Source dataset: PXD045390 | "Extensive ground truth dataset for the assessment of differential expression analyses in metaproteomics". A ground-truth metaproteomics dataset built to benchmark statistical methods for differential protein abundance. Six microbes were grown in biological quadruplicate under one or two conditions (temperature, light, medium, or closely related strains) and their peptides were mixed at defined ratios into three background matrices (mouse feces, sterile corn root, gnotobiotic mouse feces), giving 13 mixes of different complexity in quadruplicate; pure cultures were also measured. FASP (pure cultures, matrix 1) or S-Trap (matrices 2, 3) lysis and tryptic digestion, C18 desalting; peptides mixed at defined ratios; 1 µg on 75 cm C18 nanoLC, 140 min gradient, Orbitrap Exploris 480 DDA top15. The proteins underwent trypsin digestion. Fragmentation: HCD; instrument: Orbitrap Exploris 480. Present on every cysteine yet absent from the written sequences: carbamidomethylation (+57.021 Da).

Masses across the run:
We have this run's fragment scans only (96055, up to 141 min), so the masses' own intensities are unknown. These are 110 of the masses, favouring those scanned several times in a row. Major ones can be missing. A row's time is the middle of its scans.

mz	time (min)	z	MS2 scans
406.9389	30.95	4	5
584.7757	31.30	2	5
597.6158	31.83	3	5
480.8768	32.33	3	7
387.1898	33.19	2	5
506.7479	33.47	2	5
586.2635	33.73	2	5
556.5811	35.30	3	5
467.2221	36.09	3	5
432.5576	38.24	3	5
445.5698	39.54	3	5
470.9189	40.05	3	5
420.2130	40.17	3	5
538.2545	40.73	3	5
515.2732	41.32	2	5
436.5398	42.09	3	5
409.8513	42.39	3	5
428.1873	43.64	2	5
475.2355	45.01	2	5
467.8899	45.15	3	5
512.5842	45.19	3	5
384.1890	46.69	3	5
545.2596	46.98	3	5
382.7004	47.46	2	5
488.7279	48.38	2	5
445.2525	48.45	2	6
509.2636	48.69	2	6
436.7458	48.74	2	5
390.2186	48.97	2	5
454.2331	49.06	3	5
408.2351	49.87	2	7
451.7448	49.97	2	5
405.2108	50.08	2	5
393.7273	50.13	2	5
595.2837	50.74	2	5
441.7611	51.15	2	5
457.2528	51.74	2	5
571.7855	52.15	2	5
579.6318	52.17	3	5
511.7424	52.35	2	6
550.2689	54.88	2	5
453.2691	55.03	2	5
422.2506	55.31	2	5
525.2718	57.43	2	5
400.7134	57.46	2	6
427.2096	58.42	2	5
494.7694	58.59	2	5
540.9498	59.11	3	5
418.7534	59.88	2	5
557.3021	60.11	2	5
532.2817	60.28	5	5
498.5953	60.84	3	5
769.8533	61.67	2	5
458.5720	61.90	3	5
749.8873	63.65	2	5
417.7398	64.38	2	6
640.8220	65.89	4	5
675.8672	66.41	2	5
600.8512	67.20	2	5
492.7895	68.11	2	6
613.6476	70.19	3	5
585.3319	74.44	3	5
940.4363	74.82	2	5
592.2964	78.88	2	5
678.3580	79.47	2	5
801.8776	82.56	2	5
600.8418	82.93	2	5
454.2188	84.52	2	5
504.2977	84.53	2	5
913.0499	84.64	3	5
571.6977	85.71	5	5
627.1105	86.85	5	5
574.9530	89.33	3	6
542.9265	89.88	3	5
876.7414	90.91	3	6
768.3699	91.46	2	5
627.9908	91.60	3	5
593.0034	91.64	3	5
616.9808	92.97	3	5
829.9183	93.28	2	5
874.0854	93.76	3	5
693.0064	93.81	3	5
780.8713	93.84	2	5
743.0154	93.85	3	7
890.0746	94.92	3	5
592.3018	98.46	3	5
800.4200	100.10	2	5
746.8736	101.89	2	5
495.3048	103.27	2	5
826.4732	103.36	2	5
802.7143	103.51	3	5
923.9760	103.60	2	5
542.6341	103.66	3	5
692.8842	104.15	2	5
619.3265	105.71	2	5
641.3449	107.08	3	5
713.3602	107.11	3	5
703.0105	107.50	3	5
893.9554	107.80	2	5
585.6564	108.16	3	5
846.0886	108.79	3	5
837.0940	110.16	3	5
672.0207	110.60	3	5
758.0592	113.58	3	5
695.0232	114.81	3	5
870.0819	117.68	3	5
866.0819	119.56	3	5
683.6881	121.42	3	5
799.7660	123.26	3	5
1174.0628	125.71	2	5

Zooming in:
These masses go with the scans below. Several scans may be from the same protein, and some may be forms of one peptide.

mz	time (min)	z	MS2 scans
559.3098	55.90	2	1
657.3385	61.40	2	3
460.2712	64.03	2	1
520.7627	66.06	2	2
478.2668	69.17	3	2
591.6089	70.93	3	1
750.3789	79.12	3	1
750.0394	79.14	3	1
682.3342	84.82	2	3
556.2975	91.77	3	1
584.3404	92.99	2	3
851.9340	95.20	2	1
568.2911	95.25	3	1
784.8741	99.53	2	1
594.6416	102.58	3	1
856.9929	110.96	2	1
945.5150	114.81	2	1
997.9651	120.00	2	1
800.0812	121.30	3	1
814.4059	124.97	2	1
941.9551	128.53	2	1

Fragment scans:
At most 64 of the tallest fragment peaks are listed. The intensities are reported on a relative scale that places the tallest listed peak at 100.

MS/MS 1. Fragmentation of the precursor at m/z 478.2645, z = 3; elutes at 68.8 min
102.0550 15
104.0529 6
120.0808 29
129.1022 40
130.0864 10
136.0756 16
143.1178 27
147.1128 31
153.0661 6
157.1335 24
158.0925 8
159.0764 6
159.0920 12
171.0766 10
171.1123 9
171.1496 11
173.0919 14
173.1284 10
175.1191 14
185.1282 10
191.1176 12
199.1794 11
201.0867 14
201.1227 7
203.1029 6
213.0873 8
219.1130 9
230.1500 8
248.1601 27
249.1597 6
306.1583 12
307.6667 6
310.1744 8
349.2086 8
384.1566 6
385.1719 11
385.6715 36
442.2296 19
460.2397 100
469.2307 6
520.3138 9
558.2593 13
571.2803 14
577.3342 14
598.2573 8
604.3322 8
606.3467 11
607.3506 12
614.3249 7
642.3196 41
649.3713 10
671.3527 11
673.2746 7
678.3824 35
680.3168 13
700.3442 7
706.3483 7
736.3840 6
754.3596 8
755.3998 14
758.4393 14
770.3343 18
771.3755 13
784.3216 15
Interpretation: GLRDEALTGPLYK
Chance of being right: 0.99
Close rivals: none
Source protein: GntR family transcriptional regulator (RL4604, Q1MAF1, Rhizobium johnstonii)
Interpreted peaks: 102.0550 = E immonium; 129.1022 = y1-H2O; 130.0864 = y1-NH3; 136.0756 = Y immonium; 143.1178 = a2; 147.1128 = y1; 171.1123 = b2; 310.1744 = y2; 520.3138 = y4; 571.2803 = b5; 577.3342 = y5; 614.3249 = a6; 642.3196 = b6; 678.3824 = y6; 755.3998 = b7

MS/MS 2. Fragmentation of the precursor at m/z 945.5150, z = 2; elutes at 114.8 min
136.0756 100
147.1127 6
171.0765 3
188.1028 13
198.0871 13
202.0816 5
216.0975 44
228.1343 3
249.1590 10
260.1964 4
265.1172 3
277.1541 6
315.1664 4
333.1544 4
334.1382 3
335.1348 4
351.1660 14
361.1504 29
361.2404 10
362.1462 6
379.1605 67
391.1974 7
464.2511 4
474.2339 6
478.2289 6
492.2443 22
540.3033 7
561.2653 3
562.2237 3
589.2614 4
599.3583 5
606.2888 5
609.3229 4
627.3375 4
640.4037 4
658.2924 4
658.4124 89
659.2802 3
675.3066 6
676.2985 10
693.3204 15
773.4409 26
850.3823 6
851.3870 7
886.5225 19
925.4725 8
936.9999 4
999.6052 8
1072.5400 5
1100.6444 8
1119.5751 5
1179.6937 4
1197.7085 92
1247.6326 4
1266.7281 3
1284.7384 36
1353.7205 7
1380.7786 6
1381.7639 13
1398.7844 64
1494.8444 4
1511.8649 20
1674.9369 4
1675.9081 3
Interpretation: NTYINSPTLLDPSLTLK
Chance of being right: 0.99
Close rivals: none
Source protein: Methylenetetrahydrofolate--tRNA-(uracil-5-)-methyltransferase TrmFO (trmFO, Q1MHL2, Rhizobium johnstonii)
Interpreted peaks: 136.0756 = Y immonium; 147.1127 = y1; 188.1028 = a2; 198.0871 = b2-H2O; 202.0816 = internal-NS; 216.0975 = b2; 228.1343 = internal-IN; 249.1590 = internal-YI-CO; 260.1964 = y2; 265.1172 = internal-TY; 277.1541 = internal-YI; 315.1664 = internal-INS; 351.1660 = a3; 361.1504 = b3-H2O; 361.2404 = y3; 379.1605 = b3; 391.1974 = internal-YIN; 464.2511 = a4; 474.2339 = b4-H2O; 478.2289 = internal-YINS; 492.2443 = b4; 540.3033 = internal-PTLLD; 589.2614 = b5-NH3; 599.3583 = y11 2+; 606.2888 = b5; 640.4037 = y6-H2O; 658.4124 = y6; 675.3066 = b6-H2O; 676.2985 = b6-NH3; 693.3204 = b6; 773.4409 = y7; 886.5225 = y8; 936.9999 = precursor-NH3 2+; 999.6052 = y9; 1100.6444 = y10; 1179.6937 = y11-H2O; 1197.7085 = y11; 1266.7281 = y12-H2O; 1284.7384 = y12; 1380.7786 = y13-H2O; 1381.7639 = y13-NH3; 1398.7844 = y13; 1494.8444 = y14-NH3; 1511.8649 = y14; 1674.9369 = y15

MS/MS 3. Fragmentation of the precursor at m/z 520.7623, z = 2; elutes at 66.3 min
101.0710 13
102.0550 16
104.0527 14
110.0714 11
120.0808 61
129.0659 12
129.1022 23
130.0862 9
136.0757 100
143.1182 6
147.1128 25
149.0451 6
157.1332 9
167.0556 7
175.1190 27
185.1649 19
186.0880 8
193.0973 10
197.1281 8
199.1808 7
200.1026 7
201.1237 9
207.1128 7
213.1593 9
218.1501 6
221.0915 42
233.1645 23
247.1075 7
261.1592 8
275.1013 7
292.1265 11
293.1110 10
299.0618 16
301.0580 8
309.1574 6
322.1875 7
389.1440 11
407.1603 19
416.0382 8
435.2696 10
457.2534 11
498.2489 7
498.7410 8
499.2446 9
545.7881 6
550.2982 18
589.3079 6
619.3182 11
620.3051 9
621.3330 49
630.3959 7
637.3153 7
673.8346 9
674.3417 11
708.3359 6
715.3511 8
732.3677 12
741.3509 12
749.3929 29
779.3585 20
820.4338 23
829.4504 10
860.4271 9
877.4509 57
Interpretation: YGAQADIFR
Chance of being right: 0.99
Close rivals: none
Source protein: Methylenetetrahydrofolate--tRNA-(uracil-5-)-methyltransferase TrmFO (trmFO, Q1MHL2, Rhizobium johnstonii)
Interpreted peaks: 101.0710 = Q immonium; 120.0808 = F immonium; 129.0659 = internal-GA; 136.0757 = Y immonium; 175.1190 = y1; 193.0973 = a2; 200.1026 = internal-AQ; 221.0915 = b2; 233.1645 = internal-IF-CO; 261.1592 = internal-IF; 292.1265 = b3; 322.1875 = y2; 435.2696 = y3; 550.2982 = y4; 621.3330 = y5; 732.3677 = y6-NH3; 749.3929 = y6; 820.4338 = y7; 860.4271 = y8-NH3; 877.4509 = y8

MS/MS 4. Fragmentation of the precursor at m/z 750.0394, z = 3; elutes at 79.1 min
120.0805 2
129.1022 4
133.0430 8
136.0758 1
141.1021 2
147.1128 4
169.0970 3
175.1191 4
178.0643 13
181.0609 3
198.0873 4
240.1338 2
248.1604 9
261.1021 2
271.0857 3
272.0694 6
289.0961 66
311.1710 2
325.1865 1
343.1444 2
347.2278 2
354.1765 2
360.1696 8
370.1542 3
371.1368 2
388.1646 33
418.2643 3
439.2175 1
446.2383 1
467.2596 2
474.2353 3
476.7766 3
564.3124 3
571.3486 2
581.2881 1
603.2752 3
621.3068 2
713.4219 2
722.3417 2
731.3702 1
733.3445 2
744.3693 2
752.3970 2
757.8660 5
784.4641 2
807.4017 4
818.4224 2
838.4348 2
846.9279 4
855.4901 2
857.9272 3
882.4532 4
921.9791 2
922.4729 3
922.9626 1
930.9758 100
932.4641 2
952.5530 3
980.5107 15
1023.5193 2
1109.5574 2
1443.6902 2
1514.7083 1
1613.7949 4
Interpretation: CQVPAGGALAVDRDGFSEAVTK
Chance of being right: 0.99
Close rivals: none
Source protein: Methylenetetrahydrofolate--tRNA-(uracil-5-)-methyltransferase TrmFO (trmFO, Q1MHL2, Rhizobium johnstonii)
Interpreted peaks: 120.0805 = F immonium; 129.1022 = y1-H2O; 133.0430 = a1; 141.1021 = internal-PA-CO; 147.1128 = y1; 169.0970 = internal-PA; 248.1604 = y2; 261.1021 = a2; 271.0857 = b2-H2O; 272.0694 = b2-NH3; 289.0961 = b2; 325.1865 = internal-QVP; 347.2278 = y3; 354.1765 = internal-PAGGA; 360.1696 = a3; 370.1542 = b3-H2O; 371.1368 = b3-NH3; 388.1646 = b3; 418.2643 = y4; 467.2596 = internal-PAGGAL; 744.3693 = precursor-NH3 3+; 818.4224 = y16 2+; 838.4348 = y8; 846.9279 = y17 2+; 882.4532 = y18 2+; 921.9791 = y19-H2O 2+; 922.4729 = y19-H2O 2+ iso1; 930.9758 = y19 2+; 980.5107 = y20 2+; 1109.5574 = y10

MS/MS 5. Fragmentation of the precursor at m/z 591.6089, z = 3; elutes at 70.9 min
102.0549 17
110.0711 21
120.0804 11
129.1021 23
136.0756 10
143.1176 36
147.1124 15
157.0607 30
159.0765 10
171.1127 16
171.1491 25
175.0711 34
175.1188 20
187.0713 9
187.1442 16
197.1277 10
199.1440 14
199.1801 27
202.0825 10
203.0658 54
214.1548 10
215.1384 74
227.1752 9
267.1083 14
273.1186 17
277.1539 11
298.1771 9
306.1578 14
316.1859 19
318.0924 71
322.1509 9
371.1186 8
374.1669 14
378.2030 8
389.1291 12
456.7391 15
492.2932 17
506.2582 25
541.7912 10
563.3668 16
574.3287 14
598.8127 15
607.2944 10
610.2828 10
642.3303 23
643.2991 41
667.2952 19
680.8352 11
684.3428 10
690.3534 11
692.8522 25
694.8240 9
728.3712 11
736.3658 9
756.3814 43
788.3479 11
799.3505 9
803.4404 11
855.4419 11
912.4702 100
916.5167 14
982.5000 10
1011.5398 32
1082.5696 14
Interpretation: SDDATSNAVGVIHAEMR
Chance of being right: 0.90
Close rivals: none
Source protein: Methylenetetrahydrofolate--tRNA-(uracil-5-)-methyltransferase TrmFO (trmFO, Q1MHL2, Rhizobium johnstonii)
Interpreted peaks: 102.0549 = E immonium; 110.0711 = H immonium; 143.1176 = internal-AV-CO; 159.0765 = internal-DA-CO; 171.1127 = internal-AV; 175.0711 = a2; 175.1188 = y1; 187.0713 = internal-DA; 202.0825 = internal-SN; 203.0658 = b2; 273.1186 = internal-SNA; 306.1578 = y2; 318.0924 = b3; 322.1509 = y5 2+; 371.1186 = b4-H2O; 374.1669 = internal-ATSN; 389.1291 = b4; 456.7391 = y8 2+; 541.7912 = y10 2+; 598.8127 = y11 2+; 642.3303 = y12 2+; 643.2991 = y5; 684.3428 = y13-NH3 2+; 692.8522 = y13 2+; 728.3712 = y14 2+; 756.3814 = y6; 855.4419 = y7; 912.4702 = y8; 1011.5398 = y9; 1082.5696 = y10

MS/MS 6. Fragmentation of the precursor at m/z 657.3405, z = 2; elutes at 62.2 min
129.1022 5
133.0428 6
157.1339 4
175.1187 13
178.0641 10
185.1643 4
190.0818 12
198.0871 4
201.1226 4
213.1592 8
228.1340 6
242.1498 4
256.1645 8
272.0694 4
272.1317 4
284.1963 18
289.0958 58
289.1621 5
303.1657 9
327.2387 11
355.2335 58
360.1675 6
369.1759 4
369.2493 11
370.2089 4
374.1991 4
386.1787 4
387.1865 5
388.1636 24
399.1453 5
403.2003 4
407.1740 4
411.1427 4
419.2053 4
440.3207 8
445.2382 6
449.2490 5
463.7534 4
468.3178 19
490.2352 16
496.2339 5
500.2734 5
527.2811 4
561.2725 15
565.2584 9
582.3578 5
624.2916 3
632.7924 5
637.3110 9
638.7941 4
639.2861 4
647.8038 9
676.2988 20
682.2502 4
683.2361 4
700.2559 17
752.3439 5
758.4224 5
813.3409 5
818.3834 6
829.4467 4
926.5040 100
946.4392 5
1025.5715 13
Compared with scan 4, this peptide measures about 934.43 Da lighter. Recurring here: scan 4's b2 and b3. Shifted by that mass, divided by the ion's charge: scan 4's y19 2+ to 463.7534 (y10 2+ here).
Interpretation: CQVPAGGALAVDR
Chance of being right: 0.90
Close rivals: none
Source protein: Methylenetetrahydrofolate--tRNA-(uracil-5-)-methyltransferase TrmFO (trmFO, Q1MHL2, Rhizobium johnstonii)
Interpreted peaks: 133.0428 = a1; 175.1187 = y1; 242.1498 = internal-GAL; 256.1645 = internal-ALA; 272.0694 = b2-NH3; 272.1317 = y2-H2O; 284.1963 = internal-LAV; 289.0958 = b2; 355.2335 = internal-ALAV; 360.1675 = a3; 388.1636 = b3; 463.7534 = y10 2+; 829.4467 = y9; 926.5040 = y10; 1025.5715 = y11

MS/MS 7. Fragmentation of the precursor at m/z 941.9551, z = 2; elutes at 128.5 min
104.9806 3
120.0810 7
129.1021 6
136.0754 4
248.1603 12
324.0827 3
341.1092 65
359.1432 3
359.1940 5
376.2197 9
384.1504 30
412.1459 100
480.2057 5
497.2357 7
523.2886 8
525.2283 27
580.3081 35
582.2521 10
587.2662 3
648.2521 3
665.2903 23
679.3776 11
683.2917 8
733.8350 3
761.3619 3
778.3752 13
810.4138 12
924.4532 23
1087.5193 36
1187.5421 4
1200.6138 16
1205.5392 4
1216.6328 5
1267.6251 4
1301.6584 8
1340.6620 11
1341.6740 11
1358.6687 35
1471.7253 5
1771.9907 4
Interpretation: (pyro)-QDNALGTLYNMVGFQTK
Chance of being right: 0.99
Close rivals: none
Source protein: Methylenetetrahydrofolate--tRNA-(uracil-5-)-methyltransferase TrmFO (trmFO, Q1MHL2, Rhizobium johnstonii)
Interpreted peaks: 120.0810 = F immonium; 129.1021 = y1-H2O; 136.0754 = Y immonium; 248.1603 = y2; 324.0827 = b3-NH3; 341.1092 = b3; 359.1940 = y3-NH3; 376.2197 = y3; 384.1504 = a4; 412.1459 = b4; 497.2357 = a5; 523.2886 = y4; 525.2283 = b5; 580.3081 = y5; 582.2521 = b6; 665.2903 = b7-H2O; 679.3776 = y6; 683.2917 = b7; 778.3752 = b8-H2O; 810.4138 = y7; 924.4532 = y8; 1087.5193 = y9; 1200.6138 = y10; 1301.6584 = y11; 1340.6620 = y12-H2O; 1341.6740 = y12-NH3; 1358.6687 = y12

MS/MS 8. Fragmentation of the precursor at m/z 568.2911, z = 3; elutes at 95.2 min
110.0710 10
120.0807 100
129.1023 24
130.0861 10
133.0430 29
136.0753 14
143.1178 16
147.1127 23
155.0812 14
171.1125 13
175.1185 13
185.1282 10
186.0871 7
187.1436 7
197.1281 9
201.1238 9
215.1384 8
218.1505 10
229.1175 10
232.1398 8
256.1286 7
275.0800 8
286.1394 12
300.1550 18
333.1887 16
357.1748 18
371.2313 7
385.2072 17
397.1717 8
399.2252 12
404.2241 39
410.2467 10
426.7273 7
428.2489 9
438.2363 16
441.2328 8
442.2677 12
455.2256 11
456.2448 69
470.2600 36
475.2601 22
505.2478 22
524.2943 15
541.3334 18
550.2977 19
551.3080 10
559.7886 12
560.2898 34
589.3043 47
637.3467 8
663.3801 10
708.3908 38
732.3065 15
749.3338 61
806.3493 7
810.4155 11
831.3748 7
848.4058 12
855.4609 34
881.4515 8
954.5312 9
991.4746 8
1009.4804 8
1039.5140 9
Interpretation: LPTEPVAFVCNAATGR
Chance of being right: 0.95
Close rivals: none
Source protein: uroporphyrinogen-III C-methyltransferase (cobA, Q1MFG0, Rhizobium johnstonii)
Interpreted peaks: 120.0807 = F immonium; 133.0430 = C(cam) immonium; 175.1185 = y1; 232.1398 = y2; 333.1887 = y3; 404.2241 = y4; 441.2328 = b4; 475.2601 = y5; 589.3043 = y6; 708.3908 = b7; 732.3065 = y7-NH3; 749.3338 = y7; 831.3748 = y8-NH3; 848.4058 = y8; 855.4609 = b8; 954.5312 = b9

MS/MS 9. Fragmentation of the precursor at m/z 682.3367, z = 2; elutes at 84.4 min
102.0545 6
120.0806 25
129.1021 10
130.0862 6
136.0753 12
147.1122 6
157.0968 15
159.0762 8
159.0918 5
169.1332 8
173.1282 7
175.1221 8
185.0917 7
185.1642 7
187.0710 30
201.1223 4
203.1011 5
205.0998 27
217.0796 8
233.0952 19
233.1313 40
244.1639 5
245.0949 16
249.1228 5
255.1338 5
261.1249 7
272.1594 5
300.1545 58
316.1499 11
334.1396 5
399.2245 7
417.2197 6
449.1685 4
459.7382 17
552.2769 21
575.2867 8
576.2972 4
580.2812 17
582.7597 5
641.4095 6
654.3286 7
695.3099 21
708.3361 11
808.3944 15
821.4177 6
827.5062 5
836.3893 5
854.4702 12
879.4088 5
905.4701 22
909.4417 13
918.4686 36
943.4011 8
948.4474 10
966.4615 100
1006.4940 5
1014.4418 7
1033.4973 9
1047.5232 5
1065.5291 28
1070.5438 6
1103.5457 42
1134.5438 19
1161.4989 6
Interpretation: M(ox)IPGLENAEFAR
Chance of being right: 0.90
Close rivals: none
Source protein: Methylenetetrahydrofolate--tRNA-(uracil-5-)-methyltransferase TrmFO (trmFO, Q1MHL2, Rhizobium johnstonii)
Interpreted peaks: 102.0545 = E immonium; 120.0806 = F immonium; 233.1313 = a2; 261.1249 = b2; 552.2769 = y10 2+; 836.3893 = y7; 1006.4940 = y9; 1103.5457 = y10
Another precursor seems to contribute: DALVGTLDYGGQR (2+), giving 187.0710 = b2; 300.1545 = b3; 399.2245 = b4; 417.2197 = y4; 580.2812 = y5; 695.3099 = y6; 808.3944 = y7; 909.4417 = y8; 966.4615 = y9; 1065.5291 = y10

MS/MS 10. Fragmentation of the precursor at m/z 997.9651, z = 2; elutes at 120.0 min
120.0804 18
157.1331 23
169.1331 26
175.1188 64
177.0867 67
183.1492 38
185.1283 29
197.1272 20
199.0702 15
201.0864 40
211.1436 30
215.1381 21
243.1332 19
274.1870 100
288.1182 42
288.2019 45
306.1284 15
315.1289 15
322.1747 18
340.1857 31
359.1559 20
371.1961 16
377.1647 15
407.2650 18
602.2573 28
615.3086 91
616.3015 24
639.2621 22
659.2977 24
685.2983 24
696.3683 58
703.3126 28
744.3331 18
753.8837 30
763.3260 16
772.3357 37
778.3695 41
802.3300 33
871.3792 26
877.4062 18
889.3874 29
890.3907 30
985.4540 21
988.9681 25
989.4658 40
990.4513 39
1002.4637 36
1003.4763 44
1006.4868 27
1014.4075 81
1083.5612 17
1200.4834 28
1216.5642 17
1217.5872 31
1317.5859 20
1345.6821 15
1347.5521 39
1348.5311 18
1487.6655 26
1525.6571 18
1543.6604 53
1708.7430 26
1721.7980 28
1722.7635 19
Interpretation: ALADCATWLGQESTLAESA as its M+1 isotope
Chance of being right: 0.90
Close rivals: ALADCATWLGQ(deam)ESTLAESA (prob. 0.05)
Source protein: Methylenetetrahydrofolate--tRNA-(uracil-5-)-methyltransferase TrmFO (trmFO, Q1MHL2, Rhizobium johnstonii)
Interpreted peaks (top candidate): 157.1331 = a2; 177.0867 = y2; 185.1283 = b2; 288.1182 = y3-H2O; 306.1284 = y3; 315.1289 = internal-GQE; 359.1559 = y4-H2O; 371.1961 = b4; 377.1647 = y4; 602.2573 = b6; 685.2983 = b7-H2O; 703.3126 = b7; 871.3792 = b8-H2O; 889.3874 = b8; 890.3907 = b8 iso1; 988.9681 = precursor-NH3 2+; 989.4658 = precursor-NH3 2+ iso1; 1002.4637 = b9; 1487.6655 = b14-NH3

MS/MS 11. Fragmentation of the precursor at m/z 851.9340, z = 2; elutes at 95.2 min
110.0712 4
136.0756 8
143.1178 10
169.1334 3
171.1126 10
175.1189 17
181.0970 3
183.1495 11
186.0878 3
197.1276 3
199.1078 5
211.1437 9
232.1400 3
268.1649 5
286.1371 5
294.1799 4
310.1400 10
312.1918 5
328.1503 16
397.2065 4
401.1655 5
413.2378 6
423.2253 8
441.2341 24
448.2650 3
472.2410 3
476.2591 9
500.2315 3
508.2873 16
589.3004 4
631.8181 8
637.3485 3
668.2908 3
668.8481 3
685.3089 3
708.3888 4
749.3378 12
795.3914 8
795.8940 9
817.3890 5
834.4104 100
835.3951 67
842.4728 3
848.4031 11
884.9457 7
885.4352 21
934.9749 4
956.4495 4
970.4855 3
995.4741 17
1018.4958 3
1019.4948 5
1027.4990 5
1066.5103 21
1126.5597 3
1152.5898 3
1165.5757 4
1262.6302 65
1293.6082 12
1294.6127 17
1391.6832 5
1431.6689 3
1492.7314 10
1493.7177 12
The same neutral mass as scan 8, in a different charge state and at about the same time. The peaks in common include scan 8's b4, b7, y1, y2, y6, y7 and y8.
Interpretation: LPTEPVAFVCNAATGR
Chance of being right: 0.99
Close rivals: none
Source protein: uroporphyrinogen-III C-methyltransferase (cobA, Q1MFG0, Rhizobium johnstonii)
Interpreted peaks: 175.1189 = y1; 183.1495 = a2; 211.1437 = b2; 232.1400 = y2; 268.1649 = internal-PVA; 294.1799 = b3-H2O; 310.1400 = internal-PTE-H2O; 312.1918 = b3; 328.1503 = internal-PTE; 397.2065 = internal-EPVA; 413.2378 = a4; 423.2253 = b4-H2O; 441.2341 = b4; 589.3004 = y6; 631.8181 = y12 2+; 637.3485 = b6; 708.3888 = b7; 749.3378 = y7; 795.3914 = y15 2+; 795.8940 = y15 2+ iso1; 848.4031 = y8; 995.4741 = y9; 1066.5103 = y10; 1165.5757 = y11; 1262.6302 = y12; 1391.6832 = y13; 1492.7314 = y14

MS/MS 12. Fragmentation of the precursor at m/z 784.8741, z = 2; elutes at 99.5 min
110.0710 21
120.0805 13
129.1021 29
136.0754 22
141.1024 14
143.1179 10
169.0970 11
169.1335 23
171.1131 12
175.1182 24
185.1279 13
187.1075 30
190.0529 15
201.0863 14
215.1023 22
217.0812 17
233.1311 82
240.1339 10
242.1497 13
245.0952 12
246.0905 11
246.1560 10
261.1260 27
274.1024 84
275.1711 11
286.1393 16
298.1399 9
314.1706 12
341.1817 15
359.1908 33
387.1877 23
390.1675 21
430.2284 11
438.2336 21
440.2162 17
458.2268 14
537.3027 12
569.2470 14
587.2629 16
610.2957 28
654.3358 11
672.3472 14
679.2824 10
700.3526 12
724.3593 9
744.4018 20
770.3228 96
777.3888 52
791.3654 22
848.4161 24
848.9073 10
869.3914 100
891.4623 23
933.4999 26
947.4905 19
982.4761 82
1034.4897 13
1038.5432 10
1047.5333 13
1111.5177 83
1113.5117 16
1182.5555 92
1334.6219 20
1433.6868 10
Interpretation: TDGLAELVCSNSFR
Chance of being right: 0.99
Close rivals: none
Source protein: Methylenetetrahydrofolate--tRNA-(uracil-5-)-methyltransferase TrmFO (trmFO, Q1MHL2, Rhizobium johnstonii)
Interpreted peaks: 120.0805 = F immonium; 143.1179 = internal-GL-CO; 171.1131 = internal-GL; 175.1182 = y1; 185.1279 = internal-LA; 201.0863 = internal-AE; 217.0812 = b2; 242.1497 = internal-GLA; 274.1024 = b3; 286.1393 = internal-DGL; 314.1706 = internal-LAE; 359.1908 = a4; 387.1877 = b4; 430.2284 = a5; 440.2162 = b5-H2O; 458.2268 = b5; 587.2629 = b6; 610.2957 = y5; 700.3526 = b7; 770.3228 = y6; 869.3914 = y7; 982.4761 = y8; 1111.5177 = y9; 1182.5555 = y10
Another precursor seems to contribute: M(ox)IEAPILHVNGDDPEAVVYGAK (3+), giving 261.1260 = b2; 275.1711 = y3; 390.1675 = b3; 438.2336 = y4; 537.3027 = y5; 933.4999 = y9; 1334.6219 = y13; 1433.6868 = y14

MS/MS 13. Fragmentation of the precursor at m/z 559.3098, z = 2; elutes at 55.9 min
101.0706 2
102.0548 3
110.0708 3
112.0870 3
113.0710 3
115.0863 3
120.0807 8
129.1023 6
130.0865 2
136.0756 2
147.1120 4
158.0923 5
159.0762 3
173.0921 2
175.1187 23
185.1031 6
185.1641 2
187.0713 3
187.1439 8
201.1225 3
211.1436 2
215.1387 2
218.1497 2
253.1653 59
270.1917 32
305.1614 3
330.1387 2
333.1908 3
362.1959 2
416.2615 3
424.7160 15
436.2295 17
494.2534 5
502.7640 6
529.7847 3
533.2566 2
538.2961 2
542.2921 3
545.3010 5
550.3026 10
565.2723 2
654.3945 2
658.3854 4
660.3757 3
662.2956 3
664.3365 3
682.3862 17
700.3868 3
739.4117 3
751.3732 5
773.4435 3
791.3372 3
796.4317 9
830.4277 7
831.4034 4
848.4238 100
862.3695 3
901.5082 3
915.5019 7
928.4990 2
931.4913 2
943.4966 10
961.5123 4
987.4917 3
Interpretation: LRPAAESFAR
Chance of being right: 0.40
Close rivals: RLEAALM(ox)AAR (prob. 0.05); other (prob. 0.55)
Interpreted peaks (top candidate): 102.0548 = E immonium; 112.0870 = R-NH3 immonium; 120.0807 = F immonium; 158.0923 = y1-NH3; 175.1187 = y1; 253.1653 = b2-NH3; 270.1917 = b2; 424.7160 = y8 2+; 494.2534 = y9-NH3 2+; 502.7640 = y9 2+; 550.3026 = precursor-H2O 2+; 751.3732 = y7; 831.4034 = y8-NH3; 848.4238 = y8; 915.5019 = a9; 943.4966 = b9; 987.4917 = y9-NH3

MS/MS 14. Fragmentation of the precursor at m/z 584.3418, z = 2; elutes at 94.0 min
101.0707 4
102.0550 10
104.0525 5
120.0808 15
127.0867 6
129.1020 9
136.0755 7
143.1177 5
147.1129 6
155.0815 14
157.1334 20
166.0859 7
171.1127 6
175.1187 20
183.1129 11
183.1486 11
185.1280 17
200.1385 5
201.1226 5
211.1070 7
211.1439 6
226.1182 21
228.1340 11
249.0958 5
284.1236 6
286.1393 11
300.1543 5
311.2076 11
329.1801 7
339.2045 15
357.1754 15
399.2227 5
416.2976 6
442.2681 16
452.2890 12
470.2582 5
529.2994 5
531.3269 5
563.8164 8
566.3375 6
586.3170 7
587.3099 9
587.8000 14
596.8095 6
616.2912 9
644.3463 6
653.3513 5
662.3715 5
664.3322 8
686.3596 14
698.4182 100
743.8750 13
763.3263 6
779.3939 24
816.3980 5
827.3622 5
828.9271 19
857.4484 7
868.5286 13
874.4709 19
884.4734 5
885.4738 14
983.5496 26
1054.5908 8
Interpretation: LADGLPLAIER
Chance of being right: 0.99
Close rivals: none
Source protein: GntR family transcriptional regulator (RL4604, Q1MAF1, Rhizobium johnstonii)
Interpreted peaks: 102.0550 = E immonium; 157.1334 = a2; 175.1187 = y1; 185.1280 = b2; 286.1393 = internal-DGL; 300.1543 = b3; 329.1801 = a4; 357.1754 = b4; 442.2681 = a5; 470.2582 = b5; 698.4182 = y6; 868.5286 = y8; 983.5496 = y9; 1054.5908 = y10
Another precursor seems to contribute: DKDSVAM(ox)LPIMEGSLK (3+), giving 147.1129 = y1; 616.2912 = b6; 664.3322 = y6; 763.3263 = b7; 874.4709 = y8

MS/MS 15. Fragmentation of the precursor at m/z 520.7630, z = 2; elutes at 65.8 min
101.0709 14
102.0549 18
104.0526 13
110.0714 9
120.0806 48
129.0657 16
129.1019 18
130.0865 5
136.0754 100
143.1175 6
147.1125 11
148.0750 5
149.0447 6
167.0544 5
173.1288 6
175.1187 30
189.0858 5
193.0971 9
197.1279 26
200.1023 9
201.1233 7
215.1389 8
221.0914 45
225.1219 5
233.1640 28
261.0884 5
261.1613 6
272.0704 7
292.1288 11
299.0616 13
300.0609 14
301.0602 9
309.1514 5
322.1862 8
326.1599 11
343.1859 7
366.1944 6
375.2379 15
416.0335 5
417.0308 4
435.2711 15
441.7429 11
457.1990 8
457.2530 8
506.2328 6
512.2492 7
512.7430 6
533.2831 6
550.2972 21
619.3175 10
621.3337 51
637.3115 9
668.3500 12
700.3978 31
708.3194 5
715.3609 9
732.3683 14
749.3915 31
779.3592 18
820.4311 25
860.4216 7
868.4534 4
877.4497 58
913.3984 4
Same precursor as scan 3 and at about the same time. Shared peaks include scan 3's y1, y2, y3, y4, y5, y6, y7 and y8.
Interpretation: YGAQADIFR
Chance of being right: 0.99
Close rivals: none
Source protein: Methylenetetrahydrofolate--tRNA-(uracil-5-)-methyltransferase TrmFO (trmFO, Q1MHL2, Rhizobium johnstonii)
Interpreted peaks: 101.0709 = Q immonium; 120.0806 = F immonium; 129.0657 = internal-GA; 136.0754 = Y immonium; 175.1187 = y1; 193.0971 = a2; 200.1023 = internal-AQ; 221.0914 = b2; 233.1640 = internal-IF-CO; 261.1613 = internal-IF; 292.1288 = b3; 322.1862 = y2; 366.1944 = y6-H2O 2+; 435.2711 = y3; 512.2492 = precursor-NH3 2+; 550.2972 = y4; 621.3337 = y5; 732.3683 = y6-NH3; 749.3915 = y6; 820.4311 = y7; 860.4216 = y8-NH3; 877.4497 = y8

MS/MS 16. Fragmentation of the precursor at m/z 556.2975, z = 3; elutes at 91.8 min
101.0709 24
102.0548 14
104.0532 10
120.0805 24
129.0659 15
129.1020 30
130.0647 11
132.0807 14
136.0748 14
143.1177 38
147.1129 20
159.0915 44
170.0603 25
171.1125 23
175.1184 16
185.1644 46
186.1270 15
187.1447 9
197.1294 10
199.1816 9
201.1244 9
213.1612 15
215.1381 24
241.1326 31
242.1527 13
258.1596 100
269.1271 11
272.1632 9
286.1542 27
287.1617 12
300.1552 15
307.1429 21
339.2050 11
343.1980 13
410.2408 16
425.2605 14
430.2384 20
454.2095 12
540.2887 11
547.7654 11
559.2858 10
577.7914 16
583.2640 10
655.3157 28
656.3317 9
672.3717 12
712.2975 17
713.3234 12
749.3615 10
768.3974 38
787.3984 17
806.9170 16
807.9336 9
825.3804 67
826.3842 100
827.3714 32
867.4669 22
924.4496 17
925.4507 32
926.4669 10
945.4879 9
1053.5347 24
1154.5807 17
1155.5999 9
Interpretation: GALTGLTGEVLDDHLR
Chance of being right: 0.99
Close rivals: none
Source protein: Ni(II)/Co(II)-sensing transcriptional repressor DmeR (RL1350, Q1MJL3, Rhizobium johnstonii)
Interpreted peaks: 101.0709 = a2; 102.0548 = E immonium; 129.0659 = b2; 175.1184 = y1; 242.1527 = b3; 343.1980 = b4; 425.2605 = y3; 540.2887 = y4; 577.7914 = y10 2+; 655.3157 = y5; 768.3974 = y6; 867.4669 = y7; 1053.5347 = y9; 1154.5807 = y10
Another precursor seems to contribute: WVLEEFCK (2+), giving 147.1129 = y1; 286.1542 = b2; 307.1429 = y2; 454.2095 = y3; 712.2975 = y5; 825.3804 = y6; 924.4496 = y7

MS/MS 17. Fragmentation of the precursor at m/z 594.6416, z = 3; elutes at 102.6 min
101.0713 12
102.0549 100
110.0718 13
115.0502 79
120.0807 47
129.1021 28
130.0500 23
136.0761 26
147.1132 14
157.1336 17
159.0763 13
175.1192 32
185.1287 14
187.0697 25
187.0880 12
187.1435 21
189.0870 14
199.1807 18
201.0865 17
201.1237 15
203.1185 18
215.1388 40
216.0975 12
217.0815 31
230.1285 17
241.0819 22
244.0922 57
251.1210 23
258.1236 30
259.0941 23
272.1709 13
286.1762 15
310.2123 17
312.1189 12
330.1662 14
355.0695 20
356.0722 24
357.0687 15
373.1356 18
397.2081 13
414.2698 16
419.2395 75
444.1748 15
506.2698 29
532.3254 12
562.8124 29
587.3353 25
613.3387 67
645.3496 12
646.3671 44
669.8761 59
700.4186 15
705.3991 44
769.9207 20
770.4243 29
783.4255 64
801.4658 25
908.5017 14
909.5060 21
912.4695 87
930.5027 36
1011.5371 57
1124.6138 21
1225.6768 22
Interpretation: GGEEALTLVEHNIPFR
Chance of being right: 0.99
Close rivals: none
Source protein: uroporphyrinogen-III C-methyltransferase (cobA, Q1MFG0, Rhizobium johnstonii)
Interpreted peaks: 102.0549 = E immonium; 110.0718 = H immonium; 115.0502 = b2; 120.0807 = F immonium; 157.1336 = internal-AL-CO; 159.0763 = internal-GE-CO; 175.1192 = y1; 185.1287 = internal-AL; 187.0697 = internal-GE; 187.1435 = internal-LT-CO; 201.0865 = internal-EA; 215.1388 = internal-LT; 216.0975 = a3; 241.0819 = internal-EE-H2O; 244.0922 = b3; 259.0941 = internal-EE; 286.1762 = internal-ALT; 373.1356 = b4; 419.2395 = y3; 444.1748 = b5; 506.2698 = y8 2+; 532.3254 = y4; 562.8124 = y9 2+; 613.3387 = y10 2+; 646.3671 = y5; 669.8761 = y11 2+; 705.3991 = y12 2+; 769.9207 = y13 2+; 770.4243 = y13 2+ iso1; 783.4255 = y6; 912.4695 = y7; 1011.5371 = y8; 1124.6138 = y9; 1225.6768 = y10

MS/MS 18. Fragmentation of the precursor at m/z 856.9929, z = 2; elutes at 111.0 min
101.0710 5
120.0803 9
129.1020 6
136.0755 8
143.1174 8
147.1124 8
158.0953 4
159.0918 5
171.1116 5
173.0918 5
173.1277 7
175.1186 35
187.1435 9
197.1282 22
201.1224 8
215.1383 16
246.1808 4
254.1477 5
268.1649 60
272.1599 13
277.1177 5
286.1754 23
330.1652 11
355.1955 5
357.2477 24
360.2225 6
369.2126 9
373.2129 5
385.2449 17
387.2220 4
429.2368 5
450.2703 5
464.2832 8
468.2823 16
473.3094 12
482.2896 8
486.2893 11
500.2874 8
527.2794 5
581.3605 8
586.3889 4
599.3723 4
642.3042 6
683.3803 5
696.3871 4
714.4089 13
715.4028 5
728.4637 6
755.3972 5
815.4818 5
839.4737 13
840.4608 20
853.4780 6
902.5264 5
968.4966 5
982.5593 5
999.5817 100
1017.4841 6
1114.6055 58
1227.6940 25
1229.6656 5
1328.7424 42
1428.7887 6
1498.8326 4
Interpretation: LTAVTLDPSSAAILNVK
Chance of being right: 0.99
Close rivals: none
Source protein: GntR family transcriptional regulator (RL4604, Q1MAF1, Rhizobium johnstonii)
Interpreted peaks: 129.1020 = y1-H2O; 143.1174 = internal-AV-CO; 147.1124 = y1; 171.1116 = internal-AV; 173.0918 = internal-TA; 173.1277 = internal-VT-CO; 187.1435 = a2; 197.1282 = b2-H2O; 201.1224 = internal-VT; 215.1383 = b2; 246.1808 = y2; 254.1477 = internal-TAV-H2O; 268.1649 = b3-H2O; 272.1599 = internal-TAV; 286.1754 = b3; 330.1652 = internal-TLD; 357.2477 = a4; 360.2225 = y3; 385.2449 = b4; 468.2823 = b5-H2O; 473.3094 = y4; 486.2893 = b5; 500.2874 = y10 2+; 527.2794 = internal-PSSAAI; 581.3605 = b6-H2O; 586.3889 = y5; 599.3723 = b6; 696.3871 = b7-H2O; 714.4089 = b7; 728.4637 = y7; 902.5264 = y9; 982.5593 = y10-NH3; 999.5817 = y10; 1114.6055 = y11; 1227.6940 = y12; 1328.7424 = y13; 1498.8326 = y15

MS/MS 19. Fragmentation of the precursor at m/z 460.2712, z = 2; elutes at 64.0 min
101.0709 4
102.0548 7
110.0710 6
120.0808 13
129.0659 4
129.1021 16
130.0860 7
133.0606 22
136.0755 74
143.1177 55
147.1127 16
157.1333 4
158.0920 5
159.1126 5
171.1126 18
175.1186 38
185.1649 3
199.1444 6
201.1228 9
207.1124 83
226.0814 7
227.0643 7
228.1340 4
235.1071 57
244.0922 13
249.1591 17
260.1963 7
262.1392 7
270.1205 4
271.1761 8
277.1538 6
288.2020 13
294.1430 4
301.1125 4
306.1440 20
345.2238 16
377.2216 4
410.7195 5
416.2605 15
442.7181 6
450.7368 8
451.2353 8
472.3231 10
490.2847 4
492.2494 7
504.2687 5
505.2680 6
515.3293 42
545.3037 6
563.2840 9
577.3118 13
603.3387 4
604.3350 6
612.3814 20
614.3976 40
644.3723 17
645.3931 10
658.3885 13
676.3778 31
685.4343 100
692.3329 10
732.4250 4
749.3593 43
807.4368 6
Interpretation: AYAVVQLR
Chance of being right: 0.99
Close rivals: none
Source protein: Methylenetetrahydrofolate--tRNA-(uracil-5-)-methyltransferase TrmFO (trmFO, Q1MHL2, Rhizobium johnstonii)
Interpreted peaks: 101.0709 = Q immonium; 136.0755 = Y immonium; 158.0920 = y1-NH3; 175.1186 = y1; 199.1444 = internal-VV; 207.1124 = a2; 235.1071 = b2; 271.1761 = y2-NH3; 288.2020 = y2; 306.1440 = b3; 416.2605 = y3; 515.3293 = y4; 614.3976 = y5; 685.4343 = y6
Another precursor seems to contribute: GLGDSMALR (2+), giving 171.1126 = b2; 228.1340 = b3; 577.3118 = y5; 692.3329 = y6; 749.3593 = y7

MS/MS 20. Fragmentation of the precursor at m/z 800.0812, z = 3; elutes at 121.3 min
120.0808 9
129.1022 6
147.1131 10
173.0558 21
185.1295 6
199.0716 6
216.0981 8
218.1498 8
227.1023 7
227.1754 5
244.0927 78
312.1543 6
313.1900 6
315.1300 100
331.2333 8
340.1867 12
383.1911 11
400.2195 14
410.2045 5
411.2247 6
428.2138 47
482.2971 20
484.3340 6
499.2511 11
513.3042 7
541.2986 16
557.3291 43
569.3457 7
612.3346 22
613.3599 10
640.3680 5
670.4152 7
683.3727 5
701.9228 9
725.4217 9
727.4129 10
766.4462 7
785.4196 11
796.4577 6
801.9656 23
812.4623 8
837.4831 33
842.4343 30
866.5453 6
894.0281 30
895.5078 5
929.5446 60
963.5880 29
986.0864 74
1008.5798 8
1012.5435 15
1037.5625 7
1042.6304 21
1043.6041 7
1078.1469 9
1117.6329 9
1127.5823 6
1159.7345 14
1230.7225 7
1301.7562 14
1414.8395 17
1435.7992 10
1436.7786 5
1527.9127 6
Interpretation: AVNTPSPEESFLLGLGGDEPVLR as its M+1 isotope
Chance of being right: 0.55
Close rivals: other (prob. 0.45)
Source protein: GntR family transcriptional regulator (RL4604, Q1MAF1, Rhizobium johnstonii), if the peptide is right
Interpreted peaks: 120.0808 = F immonium; 613.3599 = y5; 785.4196 = y7; 842.4343 = y8; 1012.5435 = y10

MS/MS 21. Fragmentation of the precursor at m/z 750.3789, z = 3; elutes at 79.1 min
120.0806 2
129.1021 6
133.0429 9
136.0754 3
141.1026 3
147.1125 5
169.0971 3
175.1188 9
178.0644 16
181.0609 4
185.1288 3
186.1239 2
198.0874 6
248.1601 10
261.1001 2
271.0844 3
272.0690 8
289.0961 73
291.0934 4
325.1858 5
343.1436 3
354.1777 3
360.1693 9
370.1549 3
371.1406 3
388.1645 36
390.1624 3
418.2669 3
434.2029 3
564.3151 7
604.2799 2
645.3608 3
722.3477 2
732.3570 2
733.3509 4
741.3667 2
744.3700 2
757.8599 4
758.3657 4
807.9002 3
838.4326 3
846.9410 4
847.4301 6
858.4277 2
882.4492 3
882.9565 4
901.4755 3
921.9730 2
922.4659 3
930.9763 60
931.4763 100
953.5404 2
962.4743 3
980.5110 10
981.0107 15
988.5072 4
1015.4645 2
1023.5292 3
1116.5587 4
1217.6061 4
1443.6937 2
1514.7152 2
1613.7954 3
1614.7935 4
Interpretation: CQVPAGGALAVDRDGFSEAVTK as its M+1 isotope
Chance of being right: 0.90
Close rivals: none
Source protein: Methylenetetrahydrofolate--tRNA-(uracil-5-)-methyltransferase TrmFO (trmFO, Q1MHL2, Rhizobium johnstonii)
Interpreted peaks: 120.0806 = F immonium; 129.1021 = y1-H2O; 133.0429 = a1; 141.1026 = internal-PA-CO; 147.1125 = y1; 169.0971 = internal-PA; 185.1288 = internal-AL; 248.1601 = y2; 261.1001 = a2; 271.0844 = b2-H2O; 272.0690 = b2-NH3; 289.0961 = b2; 325.1858 = internal-QVP; 354.1777 = internal-PAGGA; 360.1693 = a3; 370.1549 = b3-H2O; 371.1406 = b3-NH3; 388.1645 = b3; 418.2669 = y4; 604.2799 = y11-NH3 2+; 744.3700 = precursor-NH3 3+; 838.4326 = y8; 846.9410 = y17 2+; 882.4492 = y18 2+; 882.9565 = y18 2+ iso1; 921.9730 = y19-H2O 2+; 922.4659 = y19-NH3 2+; 930.9763 = y19 2+; 931.4763 = y19 2+ iso1; 980.5110 = y20 2+; 981.0107 = y20 2+ iso1

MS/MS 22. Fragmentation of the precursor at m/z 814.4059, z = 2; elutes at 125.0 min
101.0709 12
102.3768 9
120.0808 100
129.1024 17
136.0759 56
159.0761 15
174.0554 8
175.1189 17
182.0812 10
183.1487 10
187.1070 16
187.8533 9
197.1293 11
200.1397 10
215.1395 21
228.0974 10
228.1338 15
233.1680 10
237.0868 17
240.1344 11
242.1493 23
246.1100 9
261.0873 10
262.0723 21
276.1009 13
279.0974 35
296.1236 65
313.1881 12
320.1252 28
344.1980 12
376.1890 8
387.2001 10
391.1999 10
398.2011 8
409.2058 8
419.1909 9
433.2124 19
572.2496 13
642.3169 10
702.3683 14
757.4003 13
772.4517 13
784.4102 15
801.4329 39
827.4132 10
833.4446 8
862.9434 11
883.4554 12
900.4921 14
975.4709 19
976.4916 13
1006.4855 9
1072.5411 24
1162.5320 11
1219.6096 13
Interpretation: not identified

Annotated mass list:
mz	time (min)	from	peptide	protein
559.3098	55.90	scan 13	LRPAAESFAR (only a guess)	-
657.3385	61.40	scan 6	CQVPAGGALAVDR	trmFO
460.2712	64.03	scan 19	AYAVVQLR	trmFO
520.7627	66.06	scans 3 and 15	YGAQADIFR	trmFO
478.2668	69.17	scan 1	GLRDEALTGPLYK	GntR family transcriptional regulator (Q1MAF1)
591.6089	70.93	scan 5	SDDATSNAVGVIHAEMR	trmFO
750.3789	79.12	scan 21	CQVPAGGALAVDRDGFSEAVTK as its M+1 isotope	trmFO
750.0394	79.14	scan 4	CQVPAGGALAVDRDGFSEAVTK	trmFO
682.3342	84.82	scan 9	M(ox)IPGLENAEFAR	trmFO
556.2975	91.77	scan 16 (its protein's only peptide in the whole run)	GALTGLTGEVLDDHLR	Ni(II)/Co(II)-sensing transcriptional repressor DmeR (Q1MJL3) (rests on one peptide)
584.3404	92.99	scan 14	LADGLPLAIER	GntR family transcriptional regulator (Q1MAF1)
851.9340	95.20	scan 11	LPTEPVAFVCNAATGR	cobA
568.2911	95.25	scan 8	LPTEPVAFVCNAATGR	cobA
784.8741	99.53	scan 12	TDGLAELVCSNSFR	trmFO
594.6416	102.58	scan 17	GGEEALTLVEHNIPFR	cobA
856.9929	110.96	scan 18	LTAVTLDPSSAAILNVK	GntR family transcriptional regulator (Q1MAF1)
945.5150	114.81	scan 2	NTYINSPTLLDPSLTLK	trmFO
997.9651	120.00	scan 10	ALADCATWLGQESTLAESA as its M+1 isotope	trmFO
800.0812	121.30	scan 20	AVNTPSPEESFLLGLGGDEPVLR as its M+1 isotope (uncertain)	GntR family transcriptional regulator (Q1MAF1), if the peptide is right
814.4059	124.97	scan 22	not assigned	-
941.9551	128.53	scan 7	(pyro)-QDNALGTLYNMVGFQTK	trmFO

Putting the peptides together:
- Scans 1, 14 and 18: 3 peptides of GntR family transcriptional regulator (RL4604, Q1MAF1, Rhizobium johnstonii). These scans cover residues 16-28, 153-163 and 199-215 of its 259 residues. Scan 20 may belong here too.
- Scans 2, 3, 4, 5, 6, 7, 9, 10, 12, 15, 19 and 21: 10 peptides of Methylenetetrahydrofolate--tRNA-(uracil-5-)-methyltransferase TrmFO (trmFO, Q1MHL2, Rhizobium johnstonii). These scans cover residues 49-79, 92-113, 273-297, 300-320, 327-343 and 459-477 of its 477 residues.
- Scans 8, 11 and 17: 2 peptides of uroporphyrinogen-III C-methyltransferase (cobA, Q1MFG0, Rhizobium johnstonii). These scans cover residues 109-124 and 202-217 of its 279 residues.